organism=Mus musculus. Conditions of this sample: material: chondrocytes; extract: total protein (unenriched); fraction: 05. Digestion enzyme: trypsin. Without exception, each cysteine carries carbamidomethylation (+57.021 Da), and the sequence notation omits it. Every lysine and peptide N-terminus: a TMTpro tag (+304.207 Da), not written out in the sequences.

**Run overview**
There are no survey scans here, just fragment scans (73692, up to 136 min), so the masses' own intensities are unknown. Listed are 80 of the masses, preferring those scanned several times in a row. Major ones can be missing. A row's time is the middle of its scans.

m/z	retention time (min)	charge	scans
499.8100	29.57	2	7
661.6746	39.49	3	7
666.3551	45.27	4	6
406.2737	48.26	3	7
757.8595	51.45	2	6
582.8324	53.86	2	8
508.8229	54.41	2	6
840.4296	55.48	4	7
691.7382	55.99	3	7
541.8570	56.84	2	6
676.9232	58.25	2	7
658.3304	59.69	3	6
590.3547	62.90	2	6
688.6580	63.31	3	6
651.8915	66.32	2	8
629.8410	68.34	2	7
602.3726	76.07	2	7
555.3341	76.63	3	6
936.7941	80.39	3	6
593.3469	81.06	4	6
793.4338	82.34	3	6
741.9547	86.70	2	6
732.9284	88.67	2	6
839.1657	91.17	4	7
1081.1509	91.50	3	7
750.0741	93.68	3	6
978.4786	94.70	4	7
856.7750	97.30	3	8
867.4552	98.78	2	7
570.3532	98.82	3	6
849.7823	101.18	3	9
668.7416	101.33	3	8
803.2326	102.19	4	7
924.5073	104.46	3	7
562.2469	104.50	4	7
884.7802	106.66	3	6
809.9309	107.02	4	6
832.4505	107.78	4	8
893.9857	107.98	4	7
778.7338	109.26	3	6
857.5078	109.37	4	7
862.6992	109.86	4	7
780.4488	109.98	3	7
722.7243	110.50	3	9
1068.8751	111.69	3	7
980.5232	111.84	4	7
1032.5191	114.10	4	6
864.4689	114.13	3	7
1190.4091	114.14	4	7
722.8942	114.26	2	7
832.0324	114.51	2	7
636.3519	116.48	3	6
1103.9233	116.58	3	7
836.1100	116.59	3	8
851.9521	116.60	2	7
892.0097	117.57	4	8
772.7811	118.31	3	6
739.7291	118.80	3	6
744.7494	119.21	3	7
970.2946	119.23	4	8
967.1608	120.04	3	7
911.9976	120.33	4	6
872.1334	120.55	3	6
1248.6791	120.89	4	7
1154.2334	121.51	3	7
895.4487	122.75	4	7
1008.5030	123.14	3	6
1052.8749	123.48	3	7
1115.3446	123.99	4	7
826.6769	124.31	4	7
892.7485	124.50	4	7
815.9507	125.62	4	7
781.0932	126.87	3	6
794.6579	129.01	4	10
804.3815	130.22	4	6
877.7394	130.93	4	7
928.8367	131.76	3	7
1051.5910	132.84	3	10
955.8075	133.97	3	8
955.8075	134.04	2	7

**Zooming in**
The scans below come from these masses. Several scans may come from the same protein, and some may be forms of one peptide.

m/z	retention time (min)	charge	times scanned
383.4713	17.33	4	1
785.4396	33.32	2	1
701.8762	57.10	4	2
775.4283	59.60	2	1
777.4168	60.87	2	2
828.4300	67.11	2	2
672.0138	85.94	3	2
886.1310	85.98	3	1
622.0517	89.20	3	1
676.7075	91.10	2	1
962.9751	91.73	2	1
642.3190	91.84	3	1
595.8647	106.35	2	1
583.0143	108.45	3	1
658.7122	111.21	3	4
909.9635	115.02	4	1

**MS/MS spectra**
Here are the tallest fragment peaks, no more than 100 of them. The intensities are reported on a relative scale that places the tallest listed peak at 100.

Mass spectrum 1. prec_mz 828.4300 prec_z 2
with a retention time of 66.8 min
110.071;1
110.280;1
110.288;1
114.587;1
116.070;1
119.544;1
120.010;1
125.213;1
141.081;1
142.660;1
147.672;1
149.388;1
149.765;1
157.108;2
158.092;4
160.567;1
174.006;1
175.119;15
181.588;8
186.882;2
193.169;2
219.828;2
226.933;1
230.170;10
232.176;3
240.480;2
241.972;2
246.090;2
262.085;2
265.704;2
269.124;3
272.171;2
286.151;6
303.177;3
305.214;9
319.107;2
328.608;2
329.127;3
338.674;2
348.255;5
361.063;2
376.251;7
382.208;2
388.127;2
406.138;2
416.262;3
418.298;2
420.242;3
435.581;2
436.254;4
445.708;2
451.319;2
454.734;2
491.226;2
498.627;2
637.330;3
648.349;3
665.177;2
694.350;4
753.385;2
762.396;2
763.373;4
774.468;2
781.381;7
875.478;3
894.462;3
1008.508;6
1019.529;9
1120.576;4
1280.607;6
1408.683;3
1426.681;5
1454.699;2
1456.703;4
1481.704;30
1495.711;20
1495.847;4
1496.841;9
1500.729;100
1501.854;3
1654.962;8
Hits:
1. ACTGSLNMTLQR	0.99
Source protein: PDZ and LIM domain protein 5 (Pdlim5, Q8CI51)
Annotation: 157.108 -> y1-18 | 158.092 -> y1-17 | 175.119 -> y1 | 286.151 -> y2-17 | 303.177 -> y2 | 305.214 -> tag ion | 319.107 -> int. CTG | 348.255 -> a1 | 376.251 -> b1 | 406.138 -> int. CTGS | 416.262 -> y3 | 637.330 -> b3 | 648.349 -> y5 | 694.350 -> b4 | 753.385 -> a5 | 762.396 -> y6 | 763.373 -> b5-18 | 781.381 -> b5 | 875.478 -> y7 | 894.462 -> b6 | 1008.508 -> b7 | 1019.529 -> y9 | 1120.576 -> y10 | 1280.607 -> y11

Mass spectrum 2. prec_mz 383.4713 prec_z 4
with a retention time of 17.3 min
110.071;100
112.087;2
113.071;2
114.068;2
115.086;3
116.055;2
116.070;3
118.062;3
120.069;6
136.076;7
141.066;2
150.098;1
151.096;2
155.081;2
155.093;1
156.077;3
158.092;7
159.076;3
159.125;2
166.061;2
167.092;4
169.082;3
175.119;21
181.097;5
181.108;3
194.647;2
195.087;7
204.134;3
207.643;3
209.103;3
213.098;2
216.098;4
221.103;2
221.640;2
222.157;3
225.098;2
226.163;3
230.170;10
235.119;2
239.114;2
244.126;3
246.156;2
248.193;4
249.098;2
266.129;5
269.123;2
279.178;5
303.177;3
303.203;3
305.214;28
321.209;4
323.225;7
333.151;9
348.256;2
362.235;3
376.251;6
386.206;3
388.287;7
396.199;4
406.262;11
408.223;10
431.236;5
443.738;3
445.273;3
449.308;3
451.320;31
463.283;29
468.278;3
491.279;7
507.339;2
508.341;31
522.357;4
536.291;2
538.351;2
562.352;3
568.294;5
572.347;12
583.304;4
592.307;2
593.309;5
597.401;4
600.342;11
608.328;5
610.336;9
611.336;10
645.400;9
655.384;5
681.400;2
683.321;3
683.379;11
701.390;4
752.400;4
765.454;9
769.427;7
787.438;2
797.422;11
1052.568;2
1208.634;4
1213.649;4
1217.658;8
Hits:
1. TGHTNAHGK	0.99
Source protein: Carboxypeptidase D (Cpd, O89001)
Annotation: 110.071 -> imm. H | 167.092 -> int. GH-28 | 181.108 -> int. AH-28 | 195.087 -> int. GH | 209.103 -> int. AH | 216.098 -> int. TN | 221.103 -> int. HT-18 | 226.163 -> y1^2 | 239.114 -> int. HT | 305.214 -> tag ion | 406.262 -> b1 | 408.223 -> b5^2 | 443.738 -> b6^2 | 445.273 -> b2-18 | 451.320 -> y1 | 463.283 -> b2 | 508.341 -> y2 | 572.347 -> a3 | 600.342 -> b3 | 645.400 -> y3 | 683.379 -> b4-18 | 701.390 -> b4 | 797.422 -> b5-18

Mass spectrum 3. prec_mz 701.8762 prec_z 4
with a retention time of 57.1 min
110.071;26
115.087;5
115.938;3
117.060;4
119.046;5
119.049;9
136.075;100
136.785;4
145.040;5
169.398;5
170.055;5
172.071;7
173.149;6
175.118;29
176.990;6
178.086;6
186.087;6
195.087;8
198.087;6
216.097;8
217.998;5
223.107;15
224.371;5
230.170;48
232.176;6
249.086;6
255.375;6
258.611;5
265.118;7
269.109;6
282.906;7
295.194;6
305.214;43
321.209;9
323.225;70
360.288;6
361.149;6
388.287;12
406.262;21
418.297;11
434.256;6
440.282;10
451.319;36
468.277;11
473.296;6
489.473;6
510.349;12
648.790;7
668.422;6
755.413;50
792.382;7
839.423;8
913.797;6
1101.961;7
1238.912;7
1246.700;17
Hits: unassigned

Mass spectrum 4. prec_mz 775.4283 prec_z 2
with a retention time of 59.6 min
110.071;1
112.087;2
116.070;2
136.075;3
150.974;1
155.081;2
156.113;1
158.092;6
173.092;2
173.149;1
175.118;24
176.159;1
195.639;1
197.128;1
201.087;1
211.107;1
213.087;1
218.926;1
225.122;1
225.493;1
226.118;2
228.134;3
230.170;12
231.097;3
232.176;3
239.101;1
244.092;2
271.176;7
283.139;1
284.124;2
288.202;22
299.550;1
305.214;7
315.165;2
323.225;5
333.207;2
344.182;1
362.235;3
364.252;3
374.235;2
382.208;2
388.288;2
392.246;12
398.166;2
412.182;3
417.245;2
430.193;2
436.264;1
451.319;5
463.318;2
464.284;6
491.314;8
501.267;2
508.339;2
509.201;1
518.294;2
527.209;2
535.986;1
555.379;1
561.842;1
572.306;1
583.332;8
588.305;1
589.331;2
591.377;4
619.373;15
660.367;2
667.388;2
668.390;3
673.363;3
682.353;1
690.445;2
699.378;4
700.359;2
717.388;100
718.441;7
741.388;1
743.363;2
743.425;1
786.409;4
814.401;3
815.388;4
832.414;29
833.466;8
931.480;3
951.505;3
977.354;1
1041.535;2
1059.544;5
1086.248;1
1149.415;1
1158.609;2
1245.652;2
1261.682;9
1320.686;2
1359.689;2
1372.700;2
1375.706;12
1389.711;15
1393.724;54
Hits:
1. SVQVN[Deamidated]GAATELR	0.99
Source protein: La-related protein 4B (Larp4b, Q6A0A2)
Annotation: 112.087 -> imm. R-17 | 155.081 -> int. AT-18 | 158.092 -> y1-17 | 173.092 -> int. AT | 175.118 -> y1 | 213.087 -> int. TE-18 | 228.134 -> int. VQ | 231.097 -> int. TE | 244.092 -> int. N[Deamidated]GA | 271.176 -> y2-17 | 288.202 -> y2 | 305.214 -> tag ion | 344.182 -> int. TEL | 364.252 -> a1 | 392.246 -> b1 | 417.245 -> y3 | 463.318 -> a2 | 491.314 -> b2 | 501.267 -> y4-17 | 518.294 -> y4 | 572.306 -> y5-17 | 589.331 -> y5 | 591.377 -> a3 | 619.373 -> b3 | 660.367 -> y6 | 690.445 -> a4 | 699.378 -> y7-18 | 700.359 -> y7-17 | 717.388 -> y7 | 718.441 -> b4 | 814.401 -> y8-18 | 815.388 -> y8-17 | 832.414 -> y8 | 833.466 -> b5 | 931.480 -> y9 | 1041.535 -> y10-18 | 1059.544 -> y10 | 1158.609 -> y11

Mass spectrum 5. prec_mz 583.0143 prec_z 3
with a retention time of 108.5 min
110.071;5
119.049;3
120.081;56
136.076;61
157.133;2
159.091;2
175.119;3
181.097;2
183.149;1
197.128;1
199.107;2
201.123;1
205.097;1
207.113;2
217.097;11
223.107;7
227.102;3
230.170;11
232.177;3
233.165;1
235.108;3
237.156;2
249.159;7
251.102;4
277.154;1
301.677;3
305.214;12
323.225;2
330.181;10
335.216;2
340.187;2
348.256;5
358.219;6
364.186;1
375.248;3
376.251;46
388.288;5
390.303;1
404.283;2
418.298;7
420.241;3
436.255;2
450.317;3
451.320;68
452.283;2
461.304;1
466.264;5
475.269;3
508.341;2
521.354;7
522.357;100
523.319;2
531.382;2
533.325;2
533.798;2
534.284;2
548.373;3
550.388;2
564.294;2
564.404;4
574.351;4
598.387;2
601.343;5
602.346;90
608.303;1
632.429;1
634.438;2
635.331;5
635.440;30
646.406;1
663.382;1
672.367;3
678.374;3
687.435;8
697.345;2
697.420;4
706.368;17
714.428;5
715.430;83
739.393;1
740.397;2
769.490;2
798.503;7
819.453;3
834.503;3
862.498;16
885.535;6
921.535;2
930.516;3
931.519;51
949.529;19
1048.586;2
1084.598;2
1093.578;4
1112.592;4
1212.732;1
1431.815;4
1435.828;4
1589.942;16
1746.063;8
Hits:
1. APELFSYIAK	0.99
Source protein: 5'-3' exoribonuclease 1 (Xrn1, P97789)
Annotation: 120.081 -> imm. F | 136.076 -> imm. Y | 199.107 -> int. PE-28 | 207.113 -> int. FS-28 | 217.097 -> int. FS-18 | 223.107 -> int. SY-28 | 227.102 -> int. PE | 235.108 -> int. FS | 249.159 -> int. YI-28 | 251.102 -> int. SY | 277.154 -> int. YI | 305.214 -> tag ion | 340.187 -> int. PEL | 348.256 -> a1 | 364.186 -> int. SYI | 376.251 -> b1 | 451.320 -> y1 | 522.357 -> y2 | 574.351 -> a3 | 602.346 -> b3 | 635.440 -> y3 | 687.435 -> a4 | 697.420 -> b4-18 | 715.430 -> b4 | 798.503 -> y4 | 834.503 -> a5 | 862.498 -> b5 | 885.535 -> y5 | 921.535 -> a6 | 931.519 -> b6-18 | 949.529 -> b6 | 1084.598 -> a7 | 1112.592 -> b7

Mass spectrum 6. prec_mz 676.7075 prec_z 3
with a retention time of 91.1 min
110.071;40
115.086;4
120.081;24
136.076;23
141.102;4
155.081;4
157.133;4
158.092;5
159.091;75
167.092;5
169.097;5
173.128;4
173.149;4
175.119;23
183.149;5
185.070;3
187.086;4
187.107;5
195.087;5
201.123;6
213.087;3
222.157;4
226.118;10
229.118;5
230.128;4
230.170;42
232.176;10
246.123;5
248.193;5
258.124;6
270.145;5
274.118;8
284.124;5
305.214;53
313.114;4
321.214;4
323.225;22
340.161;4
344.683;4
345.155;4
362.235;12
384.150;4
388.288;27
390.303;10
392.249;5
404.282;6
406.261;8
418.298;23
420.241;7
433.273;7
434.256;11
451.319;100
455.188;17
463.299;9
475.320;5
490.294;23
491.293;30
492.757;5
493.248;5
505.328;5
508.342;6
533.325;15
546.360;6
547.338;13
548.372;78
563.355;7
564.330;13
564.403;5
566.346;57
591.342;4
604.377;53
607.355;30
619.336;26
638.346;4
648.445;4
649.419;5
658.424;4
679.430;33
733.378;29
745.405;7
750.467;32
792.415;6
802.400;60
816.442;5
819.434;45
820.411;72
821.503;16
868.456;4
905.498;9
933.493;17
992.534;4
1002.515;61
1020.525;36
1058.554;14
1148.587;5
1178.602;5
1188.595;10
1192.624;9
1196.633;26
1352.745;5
Hits:
1. GQENSLSWAALDK picked at isotope +1	0.99
Source protein: 5'-3' exoribonuclease 1 (Xrn1, P97789)
Annotation: 159.091 -> imm. W | 173.128 -> int. SL-28 | 201.123 -> int. SL | 229.118 -> int. LD | 230.128 -> int. WA-28 | 246.123 -> int. SW-28 | 258.124 -> int. WA | 274.118 -> int. SW | 305.214 -> tag ion | 345.155 -> int. SWA | 362.235 -> b1 | 451.319 -> y1 | 490.294 -> b2 | 566.346 -> y2 | 591.342 -> a3 | 619.336 -> b3 | 679.430 -> y3 | 733.378 -> b4 | 750.467 -> y4 | 792.415 -> a5 | 802.400 -> b5-18 | 820.411 -> b5 | 821.503 -> y5 | 905.498 -> a6 | 933.493 -> b6 | 992.534 -> a7 | 1002.515 -> b7-18 | 1020.525 -> b7 | 1188.595 -> b8-18

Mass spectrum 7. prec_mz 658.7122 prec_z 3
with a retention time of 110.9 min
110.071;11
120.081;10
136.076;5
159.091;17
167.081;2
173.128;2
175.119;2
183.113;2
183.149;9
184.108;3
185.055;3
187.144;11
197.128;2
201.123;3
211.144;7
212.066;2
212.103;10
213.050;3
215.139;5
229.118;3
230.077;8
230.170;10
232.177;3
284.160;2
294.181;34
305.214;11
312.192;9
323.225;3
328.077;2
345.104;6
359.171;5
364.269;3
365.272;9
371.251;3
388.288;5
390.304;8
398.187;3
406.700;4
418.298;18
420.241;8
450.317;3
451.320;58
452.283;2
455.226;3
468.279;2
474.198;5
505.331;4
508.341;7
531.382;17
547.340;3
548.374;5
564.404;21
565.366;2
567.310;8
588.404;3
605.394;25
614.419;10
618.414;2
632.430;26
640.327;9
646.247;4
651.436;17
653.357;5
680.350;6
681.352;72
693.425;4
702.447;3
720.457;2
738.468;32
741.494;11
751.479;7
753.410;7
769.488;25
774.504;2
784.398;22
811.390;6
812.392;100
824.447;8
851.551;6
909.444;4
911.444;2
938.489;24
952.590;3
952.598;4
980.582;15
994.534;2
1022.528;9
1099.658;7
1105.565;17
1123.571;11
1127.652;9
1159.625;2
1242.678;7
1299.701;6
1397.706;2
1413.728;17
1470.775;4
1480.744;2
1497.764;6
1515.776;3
Hits:
1. DFNMPLTISSLK	0.99
Source protein: PDZ and LIM domain protein 5 (Pdlim5, Q8CI51)
Annotation: 120.081 -> imm. F | 294.181 -> int. PLT-18 | 305.214 -> tag ion | 312.192 -> int. PLT | 420.241 -> b1 | 451.320 -> y1 | 564.404 -> y2 | 567.310 -> b2 | 651.436 -> y3 | 653.357 -> a3 | 681.352 -> b3 | 720.457 -> y4-18 | 738.468 -> y4 | 784.398 -> a4 | 812.392 -> b4 | 851.551 -> y5 | 909.444 -> b5 | 952.598 -> y6 | 994.534 -> a6 | 1022.528 -> b6 | 1105.565 -> b7-18 | 1123.571 -> b7

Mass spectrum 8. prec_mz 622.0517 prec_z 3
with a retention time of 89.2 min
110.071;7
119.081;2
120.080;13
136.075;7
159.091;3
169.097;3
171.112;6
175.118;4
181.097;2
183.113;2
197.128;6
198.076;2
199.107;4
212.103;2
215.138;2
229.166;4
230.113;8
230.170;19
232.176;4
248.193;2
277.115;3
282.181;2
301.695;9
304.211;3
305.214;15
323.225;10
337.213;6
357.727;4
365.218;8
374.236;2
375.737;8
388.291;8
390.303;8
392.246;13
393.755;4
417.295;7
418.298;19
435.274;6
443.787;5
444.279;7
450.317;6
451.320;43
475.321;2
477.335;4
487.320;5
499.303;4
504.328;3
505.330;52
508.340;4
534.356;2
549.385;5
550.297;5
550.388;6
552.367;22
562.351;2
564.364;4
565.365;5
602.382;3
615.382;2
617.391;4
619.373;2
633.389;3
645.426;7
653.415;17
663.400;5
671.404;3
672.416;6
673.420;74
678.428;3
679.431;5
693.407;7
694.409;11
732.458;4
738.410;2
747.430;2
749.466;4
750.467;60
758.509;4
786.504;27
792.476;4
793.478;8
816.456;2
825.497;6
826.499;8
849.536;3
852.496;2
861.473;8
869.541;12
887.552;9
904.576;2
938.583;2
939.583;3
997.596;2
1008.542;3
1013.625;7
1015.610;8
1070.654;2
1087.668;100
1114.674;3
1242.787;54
Hits:
1. SLPALTQVPTTK	0.99
Source protein: La-related protein 4B (Larp4b, Q6A0A2)
Annotation: 169.097 -> int. PA | 171.112 -> int. PT-28 | 181.097 -> int. PT-18 | 197.128 -> int. VP | 199.107 -> int. PT | 212.103 -> int. TQ-18 | 215.138 -> int. LT | 230.113 -> int. TQ | 282.181 -> int. LPA | 305.214 -> tag ion | 375.737 -> y4^2 | 392.246 -> b1 | 451.320 -> y1 | 477.335 -> a2 | 487.320 -> b2-18 | 505.330 -> b2 | 534.356 -> y2-18 | 552.367 -> y2 | 602.382 -> b3 | 645.426 -> a4 | 653.415 -> y3 | 671.404 -> y10-18^2 | 673.420 -> b4 | 732.458 -> y4-18 | 750.467 -> y4 | 758.509 -> a5 | 786.504 -> b5 | 849.536 -> y5 | 869.541 -> b6-18 | 887.552 -> b6 | 997.596 -> b7-18 | 1015.610 -> b7 | 1114.674 -> b8

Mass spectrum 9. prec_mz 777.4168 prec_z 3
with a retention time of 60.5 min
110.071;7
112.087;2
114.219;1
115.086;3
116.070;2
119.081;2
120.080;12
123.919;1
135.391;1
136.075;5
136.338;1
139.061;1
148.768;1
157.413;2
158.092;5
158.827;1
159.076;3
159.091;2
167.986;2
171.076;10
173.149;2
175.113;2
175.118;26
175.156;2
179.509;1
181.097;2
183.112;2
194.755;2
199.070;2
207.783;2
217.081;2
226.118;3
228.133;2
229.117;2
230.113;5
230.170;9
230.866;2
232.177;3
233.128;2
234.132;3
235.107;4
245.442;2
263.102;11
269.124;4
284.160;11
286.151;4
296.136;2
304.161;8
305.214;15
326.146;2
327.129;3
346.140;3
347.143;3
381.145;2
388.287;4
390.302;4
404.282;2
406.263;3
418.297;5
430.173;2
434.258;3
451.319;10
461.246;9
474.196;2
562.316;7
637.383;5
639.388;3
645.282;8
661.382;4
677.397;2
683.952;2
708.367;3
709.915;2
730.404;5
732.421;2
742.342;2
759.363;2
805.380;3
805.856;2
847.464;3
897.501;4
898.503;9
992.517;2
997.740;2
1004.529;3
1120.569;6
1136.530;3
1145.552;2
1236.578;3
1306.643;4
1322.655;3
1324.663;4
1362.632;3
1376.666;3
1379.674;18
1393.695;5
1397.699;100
Hits: not identified

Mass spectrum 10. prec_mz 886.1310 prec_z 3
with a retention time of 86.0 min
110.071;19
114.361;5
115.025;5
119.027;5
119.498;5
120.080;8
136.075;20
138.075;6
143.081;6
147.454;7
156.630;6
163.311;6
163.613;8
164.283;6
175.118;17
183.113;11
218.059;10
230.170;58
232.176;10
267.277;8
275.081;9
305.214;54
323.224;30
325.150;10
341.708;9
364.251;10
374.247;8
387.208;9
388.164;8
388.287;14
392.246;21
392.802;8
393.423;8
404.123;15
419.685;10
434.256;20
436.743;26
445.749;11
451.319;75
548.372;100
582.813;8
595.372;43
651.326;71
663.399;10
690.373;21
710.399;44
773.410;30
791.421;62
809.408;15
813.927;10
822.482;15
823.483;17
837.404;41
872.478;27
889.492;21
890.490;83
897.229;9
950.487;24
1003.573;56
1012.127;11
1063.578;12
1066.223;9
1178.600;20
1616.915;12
Hits:
1. EQGATVLCGGEVYVPEDPK	0.99
Source protein: 4-trimethylaminobutyraldehyde dehydrogenase (Aldh9a1, Q9JLJ2)
Annotation: 136.075 -> imm. Y | 218.059 -> int. CG | 275.081 -> int. CGG | 305.214 -> tag ion | 388.164 -> int. LCGG | 404.123 -> int. CGGE | 434.256 -> b1 | 451.319 -> y1 | 548.372 -> y2 | 663.399 -> y3 | 690.373 -> b4 | 773.410 -> b5-18 | 791.421 -> b5 | 872.478 -> b6-18 | 889.492 -> y5 | 890.490 -> b6 | 1003.573 -> b7

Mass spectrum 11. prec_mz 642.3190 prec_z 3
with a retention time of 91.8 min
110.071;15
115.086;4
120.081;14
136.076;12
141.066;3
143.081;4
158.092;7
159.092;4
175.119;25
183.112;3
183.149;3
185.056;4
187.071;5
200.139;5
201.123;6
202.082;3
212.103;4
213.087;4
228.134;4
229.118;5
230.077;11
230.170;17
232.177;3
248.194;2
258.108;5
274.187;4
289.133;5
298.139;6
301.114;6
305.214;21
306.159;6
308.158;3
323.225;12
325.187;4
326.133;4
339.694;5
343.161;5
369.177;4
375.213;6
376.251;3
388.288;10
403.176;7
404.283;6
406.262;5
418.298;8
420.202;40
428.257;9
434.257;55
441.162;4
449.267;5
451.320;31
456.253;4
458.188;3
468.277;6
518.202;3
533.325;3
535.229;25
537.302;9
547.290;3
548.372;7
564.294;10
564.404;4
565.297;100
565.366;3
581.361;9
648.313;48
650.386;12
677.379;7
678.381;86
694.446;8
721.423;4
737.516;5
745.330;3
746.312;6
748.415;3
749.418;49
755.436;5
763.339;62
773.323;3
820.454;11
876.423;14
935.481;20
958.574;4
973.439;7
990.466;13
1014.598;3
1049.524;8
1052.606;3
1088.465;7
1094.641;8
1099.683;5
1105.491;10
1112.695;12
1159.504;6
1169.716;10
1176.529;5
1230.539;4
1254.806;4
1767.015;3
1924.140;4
Hits:
1. EMLAADNLDIDNMR	0.99
Source protein: Pseudouridylate synthase 7 homolog (Pus7, Q91VU7)
Annotation: 115.086 -> int. AA-28 | 143.081 -> int. AA | 158.092 -> y1-17 | 175.119 -> y1 | 187.071 -> int. AD | 200.139 -> int. NL-28 | 201.123 -> int. LD-28 | 202.082 -> int. DN-28 | 228.134 -> int. NL | 229.118 -> int. LD | 230.077 -> int. DN | 258.108 -> int. AAD | 289.133 -> y2-17 | 301.114 -> int. ADN | 305.214 -> tag ion | 306.159 -> y2 | 343.161 -> int. DNL | 403.176 -> y3-17 | 406.262 -> a1 | 420.202 -> y3 | 434.257 -> b1 | 458.188 -> int. DNLD | 518.202 -> y4-17 | 535.229 -> y4 | 537.302 -> a2 | 547.290 -> b2-18 | 565.297 -> b2 | 648.313 -> y5 | 650.386 -> a3 | 678.381 -> b3 | 721.423 -> a4 | 745.330 -> y6-18 | 746.312 -> y6-17 | 749.418 -> b4 | 763.339 -> y6 | 820.454 -> b5 | 876.423 -> y7 | 935.481 -> b6 | 973.439 -> y8-17 | 990.466 -> y8 | 1049.524 -> b7 | 1088.465 -> y9-17 | 1105.491 -> y9 | 1159.504 -> y10-17 | 1176.529 -> y10 | 1230.539 -> y11-17

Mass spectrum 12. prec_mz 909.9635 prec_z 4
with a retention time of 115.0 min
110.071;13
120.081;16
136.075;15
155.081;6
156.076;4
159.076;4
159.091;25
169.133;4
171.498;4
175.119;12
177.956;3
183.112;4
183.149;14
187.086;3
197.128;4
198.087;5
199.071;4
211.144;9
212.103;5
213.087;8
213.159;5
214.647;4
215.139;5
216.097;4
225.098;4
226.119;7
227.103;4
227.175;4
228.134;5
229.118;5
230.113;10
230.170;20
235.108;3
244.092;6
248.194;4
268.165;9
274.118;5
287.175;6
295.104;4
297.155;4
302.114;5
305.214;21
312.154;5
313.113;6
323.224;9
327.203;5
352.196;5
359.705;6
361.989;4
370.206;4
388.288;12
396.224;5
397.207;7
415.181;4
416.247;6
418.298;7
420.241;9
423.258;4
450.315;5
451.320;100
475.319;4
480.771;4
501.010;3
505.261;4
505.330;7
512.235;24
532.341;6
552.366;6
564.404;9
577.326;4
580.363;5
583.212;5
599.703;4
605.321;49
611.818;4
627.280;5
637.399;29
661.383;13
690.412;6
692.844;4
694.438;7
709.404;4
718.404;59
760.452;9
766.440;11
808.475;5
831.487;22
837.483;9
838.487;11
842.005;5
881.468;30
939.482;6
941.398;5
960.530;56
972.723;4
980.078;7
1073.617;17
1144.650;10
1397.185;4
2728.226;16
Hits:
1. DGQILELADNTQTQVPLGEDWQDEWK	0.90
Source protein: Tyrosine-protein kinase receptor UFO (Axl, Q00993)
Annotation: 159.091 -> imm. W | 169.133 -> int. VP-28 | 183.149 -> int. PL-28 | 197.128 -> int. VP | 198.087 -> int. NT-18 | 211.144 -> int. PL | 212.103 -> int. TQ-18 | 216.097 -> int. NT | 227.175 -> int. IL | 228.134 -> int. QV | 230.113 -> int. TQ | 244.092 -> int. QD | 268.165 -> int. PLG | 274.118 -> int. DW-28 | 302.114 -> int. DW | 305.214 -> tag ion | 397.207 -> int. PLGE | 415.181 -> int. LGED | 420.241 -> b1 | 451.320 -> y1 | 505.261 -> y5^2 | 512.235 -> int. PLGED | 577.326 -> a3 | 605.321 -> b3 | 637.399 -> y2 | 690.412 -> a4 | 718.404 -> b4 | 766.440 -> y3 | 831.487 -> b5 | 881.468 -> y4 | 960.530 -> b6 | 1073.617 -> b7 | 1144.650 -> b8

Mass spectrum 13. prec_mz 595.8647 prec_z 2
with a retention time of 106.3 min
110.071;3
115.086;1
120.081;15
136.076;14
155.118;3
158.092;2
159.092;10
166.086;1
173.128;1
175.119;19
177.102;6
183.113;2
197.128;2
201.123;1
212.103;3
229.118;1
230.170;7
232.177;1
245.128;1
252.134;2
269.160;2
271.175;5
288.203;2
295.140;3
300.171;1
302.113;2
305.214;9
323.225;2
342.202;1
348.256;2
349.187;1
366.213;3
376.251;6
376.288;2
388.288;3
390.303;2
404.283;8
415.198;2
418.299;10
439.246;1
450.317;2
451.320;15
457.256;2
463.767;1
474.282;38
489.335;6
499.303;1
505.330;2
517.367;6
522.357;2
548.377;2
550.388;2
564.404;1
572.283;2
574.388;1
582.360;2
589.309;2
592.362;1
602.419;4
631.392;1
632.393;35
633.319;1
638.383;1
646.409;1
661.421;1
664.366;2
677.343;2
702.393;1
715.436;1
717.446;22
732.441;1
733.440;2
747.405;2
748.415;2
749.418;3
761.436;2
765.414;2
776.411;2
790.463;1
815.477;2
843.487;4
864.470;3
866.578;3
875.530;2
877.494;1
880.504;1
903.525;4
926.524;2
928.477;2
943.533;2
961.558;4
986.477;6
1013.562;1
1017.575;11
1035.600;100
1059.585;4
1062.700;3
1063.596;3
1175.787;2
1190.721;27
Hits:
1. ALIDWIR	0.99
Source protein: Carboxypeptidase D (Cpd, O89001)
Annotation: 158.092 -> y1-17 | 159.092 -> imm. W | 175.119 -> y1 | 271.175 -> y2-17 | 288.203 -> y2 | 305.214 -> tag ion | 342.202 -> int. LID | 348.256 -> a1 | 376.251 -> b1 | 415.198 -> int. IDW | 457.256 -> y3-17 | 474.282 -> y3 | 489.335 -> b2 | 572.283 -> y4-17 | 589.309 -> y4 | 602.419 -> b3 | 702.393 -> y5 | 717.446 -> b4 | 815.477 -> y6 | 875.530 -> a5 | 903.525 -> b5 | 1190.721 -> parent

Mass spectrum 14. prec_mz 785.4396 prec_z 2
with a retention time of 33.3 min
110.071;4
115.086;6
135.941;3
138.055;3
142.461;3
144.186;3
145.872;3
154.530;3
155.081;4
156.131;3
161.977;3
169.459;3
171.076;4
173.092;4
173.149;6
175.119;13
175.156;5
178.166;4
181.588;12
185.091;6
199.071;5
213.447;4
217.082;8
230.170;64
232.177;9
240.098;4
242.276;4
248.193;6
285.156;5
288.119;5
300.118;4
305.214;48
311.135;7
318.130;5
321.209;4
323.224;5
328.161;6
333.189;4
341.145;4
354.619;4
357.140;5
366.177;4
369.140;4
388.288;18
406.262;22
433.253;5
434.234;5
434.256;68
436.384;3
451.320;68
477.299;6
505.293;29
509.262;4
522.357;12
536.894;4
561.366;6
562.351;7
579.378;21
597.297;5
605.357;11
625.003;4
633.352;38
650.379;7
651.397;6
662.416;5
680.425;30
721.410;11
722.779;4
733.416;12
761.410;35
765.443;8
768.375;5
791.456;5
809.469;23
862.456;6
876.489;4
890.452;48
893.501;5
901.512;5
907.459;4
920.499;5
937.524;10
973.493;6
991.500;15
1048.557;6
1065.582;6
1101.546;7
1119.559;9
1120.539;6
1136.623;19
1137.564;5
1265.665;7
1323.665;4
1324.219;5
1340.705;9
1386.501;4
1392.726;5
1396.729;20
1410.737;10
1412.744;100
Hits:
1. EAQQETQK	0.99
Source protein: SH3 domain-binding protein 5-like (Sh3bp5l, Q99LH9)
Annotation: 305.214 -> tag ion | 328.161 -> int. AQQ | 406.262 -> a1 | 434.256 -> b1 | 451.320 -> y1 | 477.299 -> a2 | 505.293 -> b2 | 561.366 -> y2-18 | 562.351 -> y2-17 | 579.378 -> y2 | 605.357 -> a3 | 633.352 -> b3 | 662.416 -> y3-18 | 680.425 -> y3 | 733.416 -> a4 | 761.410 -> b4 | 791.456 -> y4-18 | 809.469 -> y4 | 862.456 -> a5 | 890.452 -> b5 | 920.499 -> y5-17 | 937.524 -> y5 | 973.493 -> b6-18 | 991.500 -> b6 | 1048.557 -> y6-17 | 1065.582 -> y6 | 1101.546 -> b7-18 | 1119.559 -> b7 | 1136.623 -> y7

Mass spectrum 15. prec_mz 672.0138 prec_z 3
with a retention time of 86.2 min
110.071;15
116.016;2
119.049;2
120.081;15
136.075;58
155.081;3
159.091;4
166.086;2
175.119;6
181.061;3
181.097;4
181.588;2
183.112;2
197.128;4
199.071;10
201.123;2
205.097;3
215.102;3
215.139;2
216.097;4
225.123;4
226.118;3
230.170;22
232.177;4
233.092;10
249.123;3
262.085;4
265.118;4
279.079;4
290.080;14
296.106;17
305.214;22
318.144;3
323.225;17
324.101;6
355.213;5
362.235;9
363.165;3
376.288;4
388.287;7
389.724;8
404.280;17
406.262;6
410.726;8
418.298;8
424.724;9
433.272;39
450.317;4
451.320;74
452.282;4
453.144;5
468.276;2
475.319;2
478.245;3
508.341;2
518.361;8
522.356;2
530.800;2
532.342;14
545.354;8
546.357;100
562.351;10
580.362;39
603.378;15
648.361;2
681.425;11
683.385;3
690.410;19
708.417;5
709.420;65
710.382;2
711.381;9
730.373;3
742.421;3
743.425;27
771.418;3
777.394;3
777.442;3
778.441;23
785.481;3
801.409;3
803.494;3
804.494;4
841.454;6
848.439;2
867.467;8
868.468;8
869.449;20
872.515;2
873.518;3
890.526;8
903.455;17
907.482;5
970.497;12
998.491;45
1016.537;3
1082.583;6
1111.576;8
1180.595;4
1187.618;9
Hits:
1. GALYCELCYEK	0.99
Source protein: PDZ and LIM domain protein 5 (Pdlim5, Q8CI51)
Annotation: 136.075 -> imm. Y | 262.085 -> int. CE-28 | 290.080 -> int. CE | 296.106 -> int. YC-28 | 305.214 -> tag ion | 324.101 -> int. YC | 362.235 -> b1 | 433.272 -> b2 | 451.320 -> y1 | 453.144 -> int. YCE | 518.361 -> a3 | 546.357 -> b3 | 562.351 -> y2-18 | 580.362 -> y2 | 681.425 -> a4 | 709.420 -> b4 | 743.425 -> y3 | 841.454 -> a5 | 869.449 -> b5 | 903.455 -> y4 | 970.497 -> a6 | 998.491 -> b6 | 1016.537 -> y5 | 1111.576 -> b7

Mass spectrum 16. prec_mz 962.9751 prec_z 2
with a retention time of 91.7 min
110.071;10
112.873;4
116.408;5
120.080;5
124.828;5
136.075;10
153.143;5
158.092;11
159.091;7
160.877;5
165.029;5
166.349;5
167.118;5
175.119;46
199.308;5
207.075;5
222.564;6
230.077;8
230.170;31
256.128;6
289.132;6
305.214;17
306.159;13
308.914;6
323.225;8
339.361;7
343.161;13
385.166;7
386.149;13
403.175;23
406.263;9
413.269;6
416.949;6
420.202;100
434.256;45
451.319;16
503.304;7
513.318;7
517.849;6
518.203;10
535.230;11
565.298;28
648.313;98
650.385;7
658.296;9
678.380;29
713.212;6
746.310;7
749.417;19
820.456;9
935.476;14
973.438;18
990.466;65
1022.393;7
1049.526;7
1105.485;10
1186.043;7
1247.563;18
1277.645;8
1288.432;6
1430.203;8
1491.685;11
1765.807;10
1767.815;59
Same neutral mass as scan 11, at another charge and at about the same time. The peaks in common include that scan's b7, y1, y2, y3, y4, y5, y8 and y9.
Hits:
1. EMLAADNLDIDNMR	0.99
Source protein: Pseudouridylate synthase 7 homolog (Pus7, Q91VU7)
Annotation: 158.092 -> y1-17 | 175.119 -> y1 | 230.077 -> int. DN | 289.132 -> y2-17 | 305.214 -> tag ion | 306.159 -> y2 | 343.161 -> int. DNL | 403.175 -> y3-17 | 406.263 -> a1 | 420.202 -> y3 | 434.256 -> b1 | 518.203 -> y4-17 | 535.230 -> y4 | 565.298 -> b2 | 648.313 -> y5 | 650.385 -> a3 | 678.380 -> b3 | 746.310 -> y6-17 | 749.417 -> b4 | 820.456 -> b5 | 935.476 -> b6 | 973.438 -> y8-17 | 990.466 -> y8 | 1049.526 -> b7 | 1105.485 -> y9 | 1247.563 -> y11 | 1277.645 -> b9 | 1491.685 -> y13

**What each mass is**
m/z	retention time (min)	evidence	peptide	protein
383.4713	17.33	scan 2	TGHTNAHGK	Cpd
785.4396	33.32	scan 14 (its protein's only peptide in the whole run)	EAQQETQK	Sh3bp5l (rests on one peptide)
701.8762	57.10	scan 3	unknown	-
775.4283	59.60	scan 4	SVQVN[Deamidated]GAATELR	Larp4b
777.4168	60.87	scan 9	unknown	-
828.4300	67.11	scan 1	ACTGSLNMTLQR	Pdlim5
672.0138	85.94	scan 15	GALYCELCYEK	Pdlim5
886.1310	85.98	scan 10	EQGATVLCGGEVYVPEDPK	Aldh9a1
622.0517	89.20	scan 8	SLPALTQVPTTK	Larp4b
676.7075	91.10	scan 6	GQENSLSWAALDK picked at isotope +1	Xrn1
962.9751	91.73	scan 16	EMLAADNLDIDNMR	Pus7
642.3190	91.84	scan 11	EMLAADNLDIDNMR	Pus7
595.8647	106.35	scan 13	ALIDWIR	Cpd
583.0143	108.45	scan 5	APELFSYIAK	Xrn1
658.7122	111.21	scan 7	DFNMPLTISSLK	Pdlim5
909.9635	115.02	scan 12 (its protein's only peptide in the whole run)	DGQILELADNTQTQVPLGEDWQDEWK	Axl (rests on one peptide)

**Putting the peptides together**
- Scans 1, 7 and 15: 3 peptides of PDZ and LIM domain protein 5 (Pdlim5, Q8CI51). These scans cover residues 23-34, 72-83 and 458-468 of its 591 residues.
- Scans 2 and 13: 2 peptides of Carboxypeptidase D (Cpd, O89001). These scans cover residues 239-245 and 1050-1058 of its 1377 residues.
- Scans 4 and 8: 2 peptides of La-related protein 4B (Larp4b, Q6A0A2). These scans cover residues 41-52 and 637-648 of its 741 residues.
- Scans 5 and 6: 2 peptides of 5'-3' exoribonuclease 1 (Xrn1, P97789). These scans cover residues 392-404 and 994-1003 of its 1719 residues.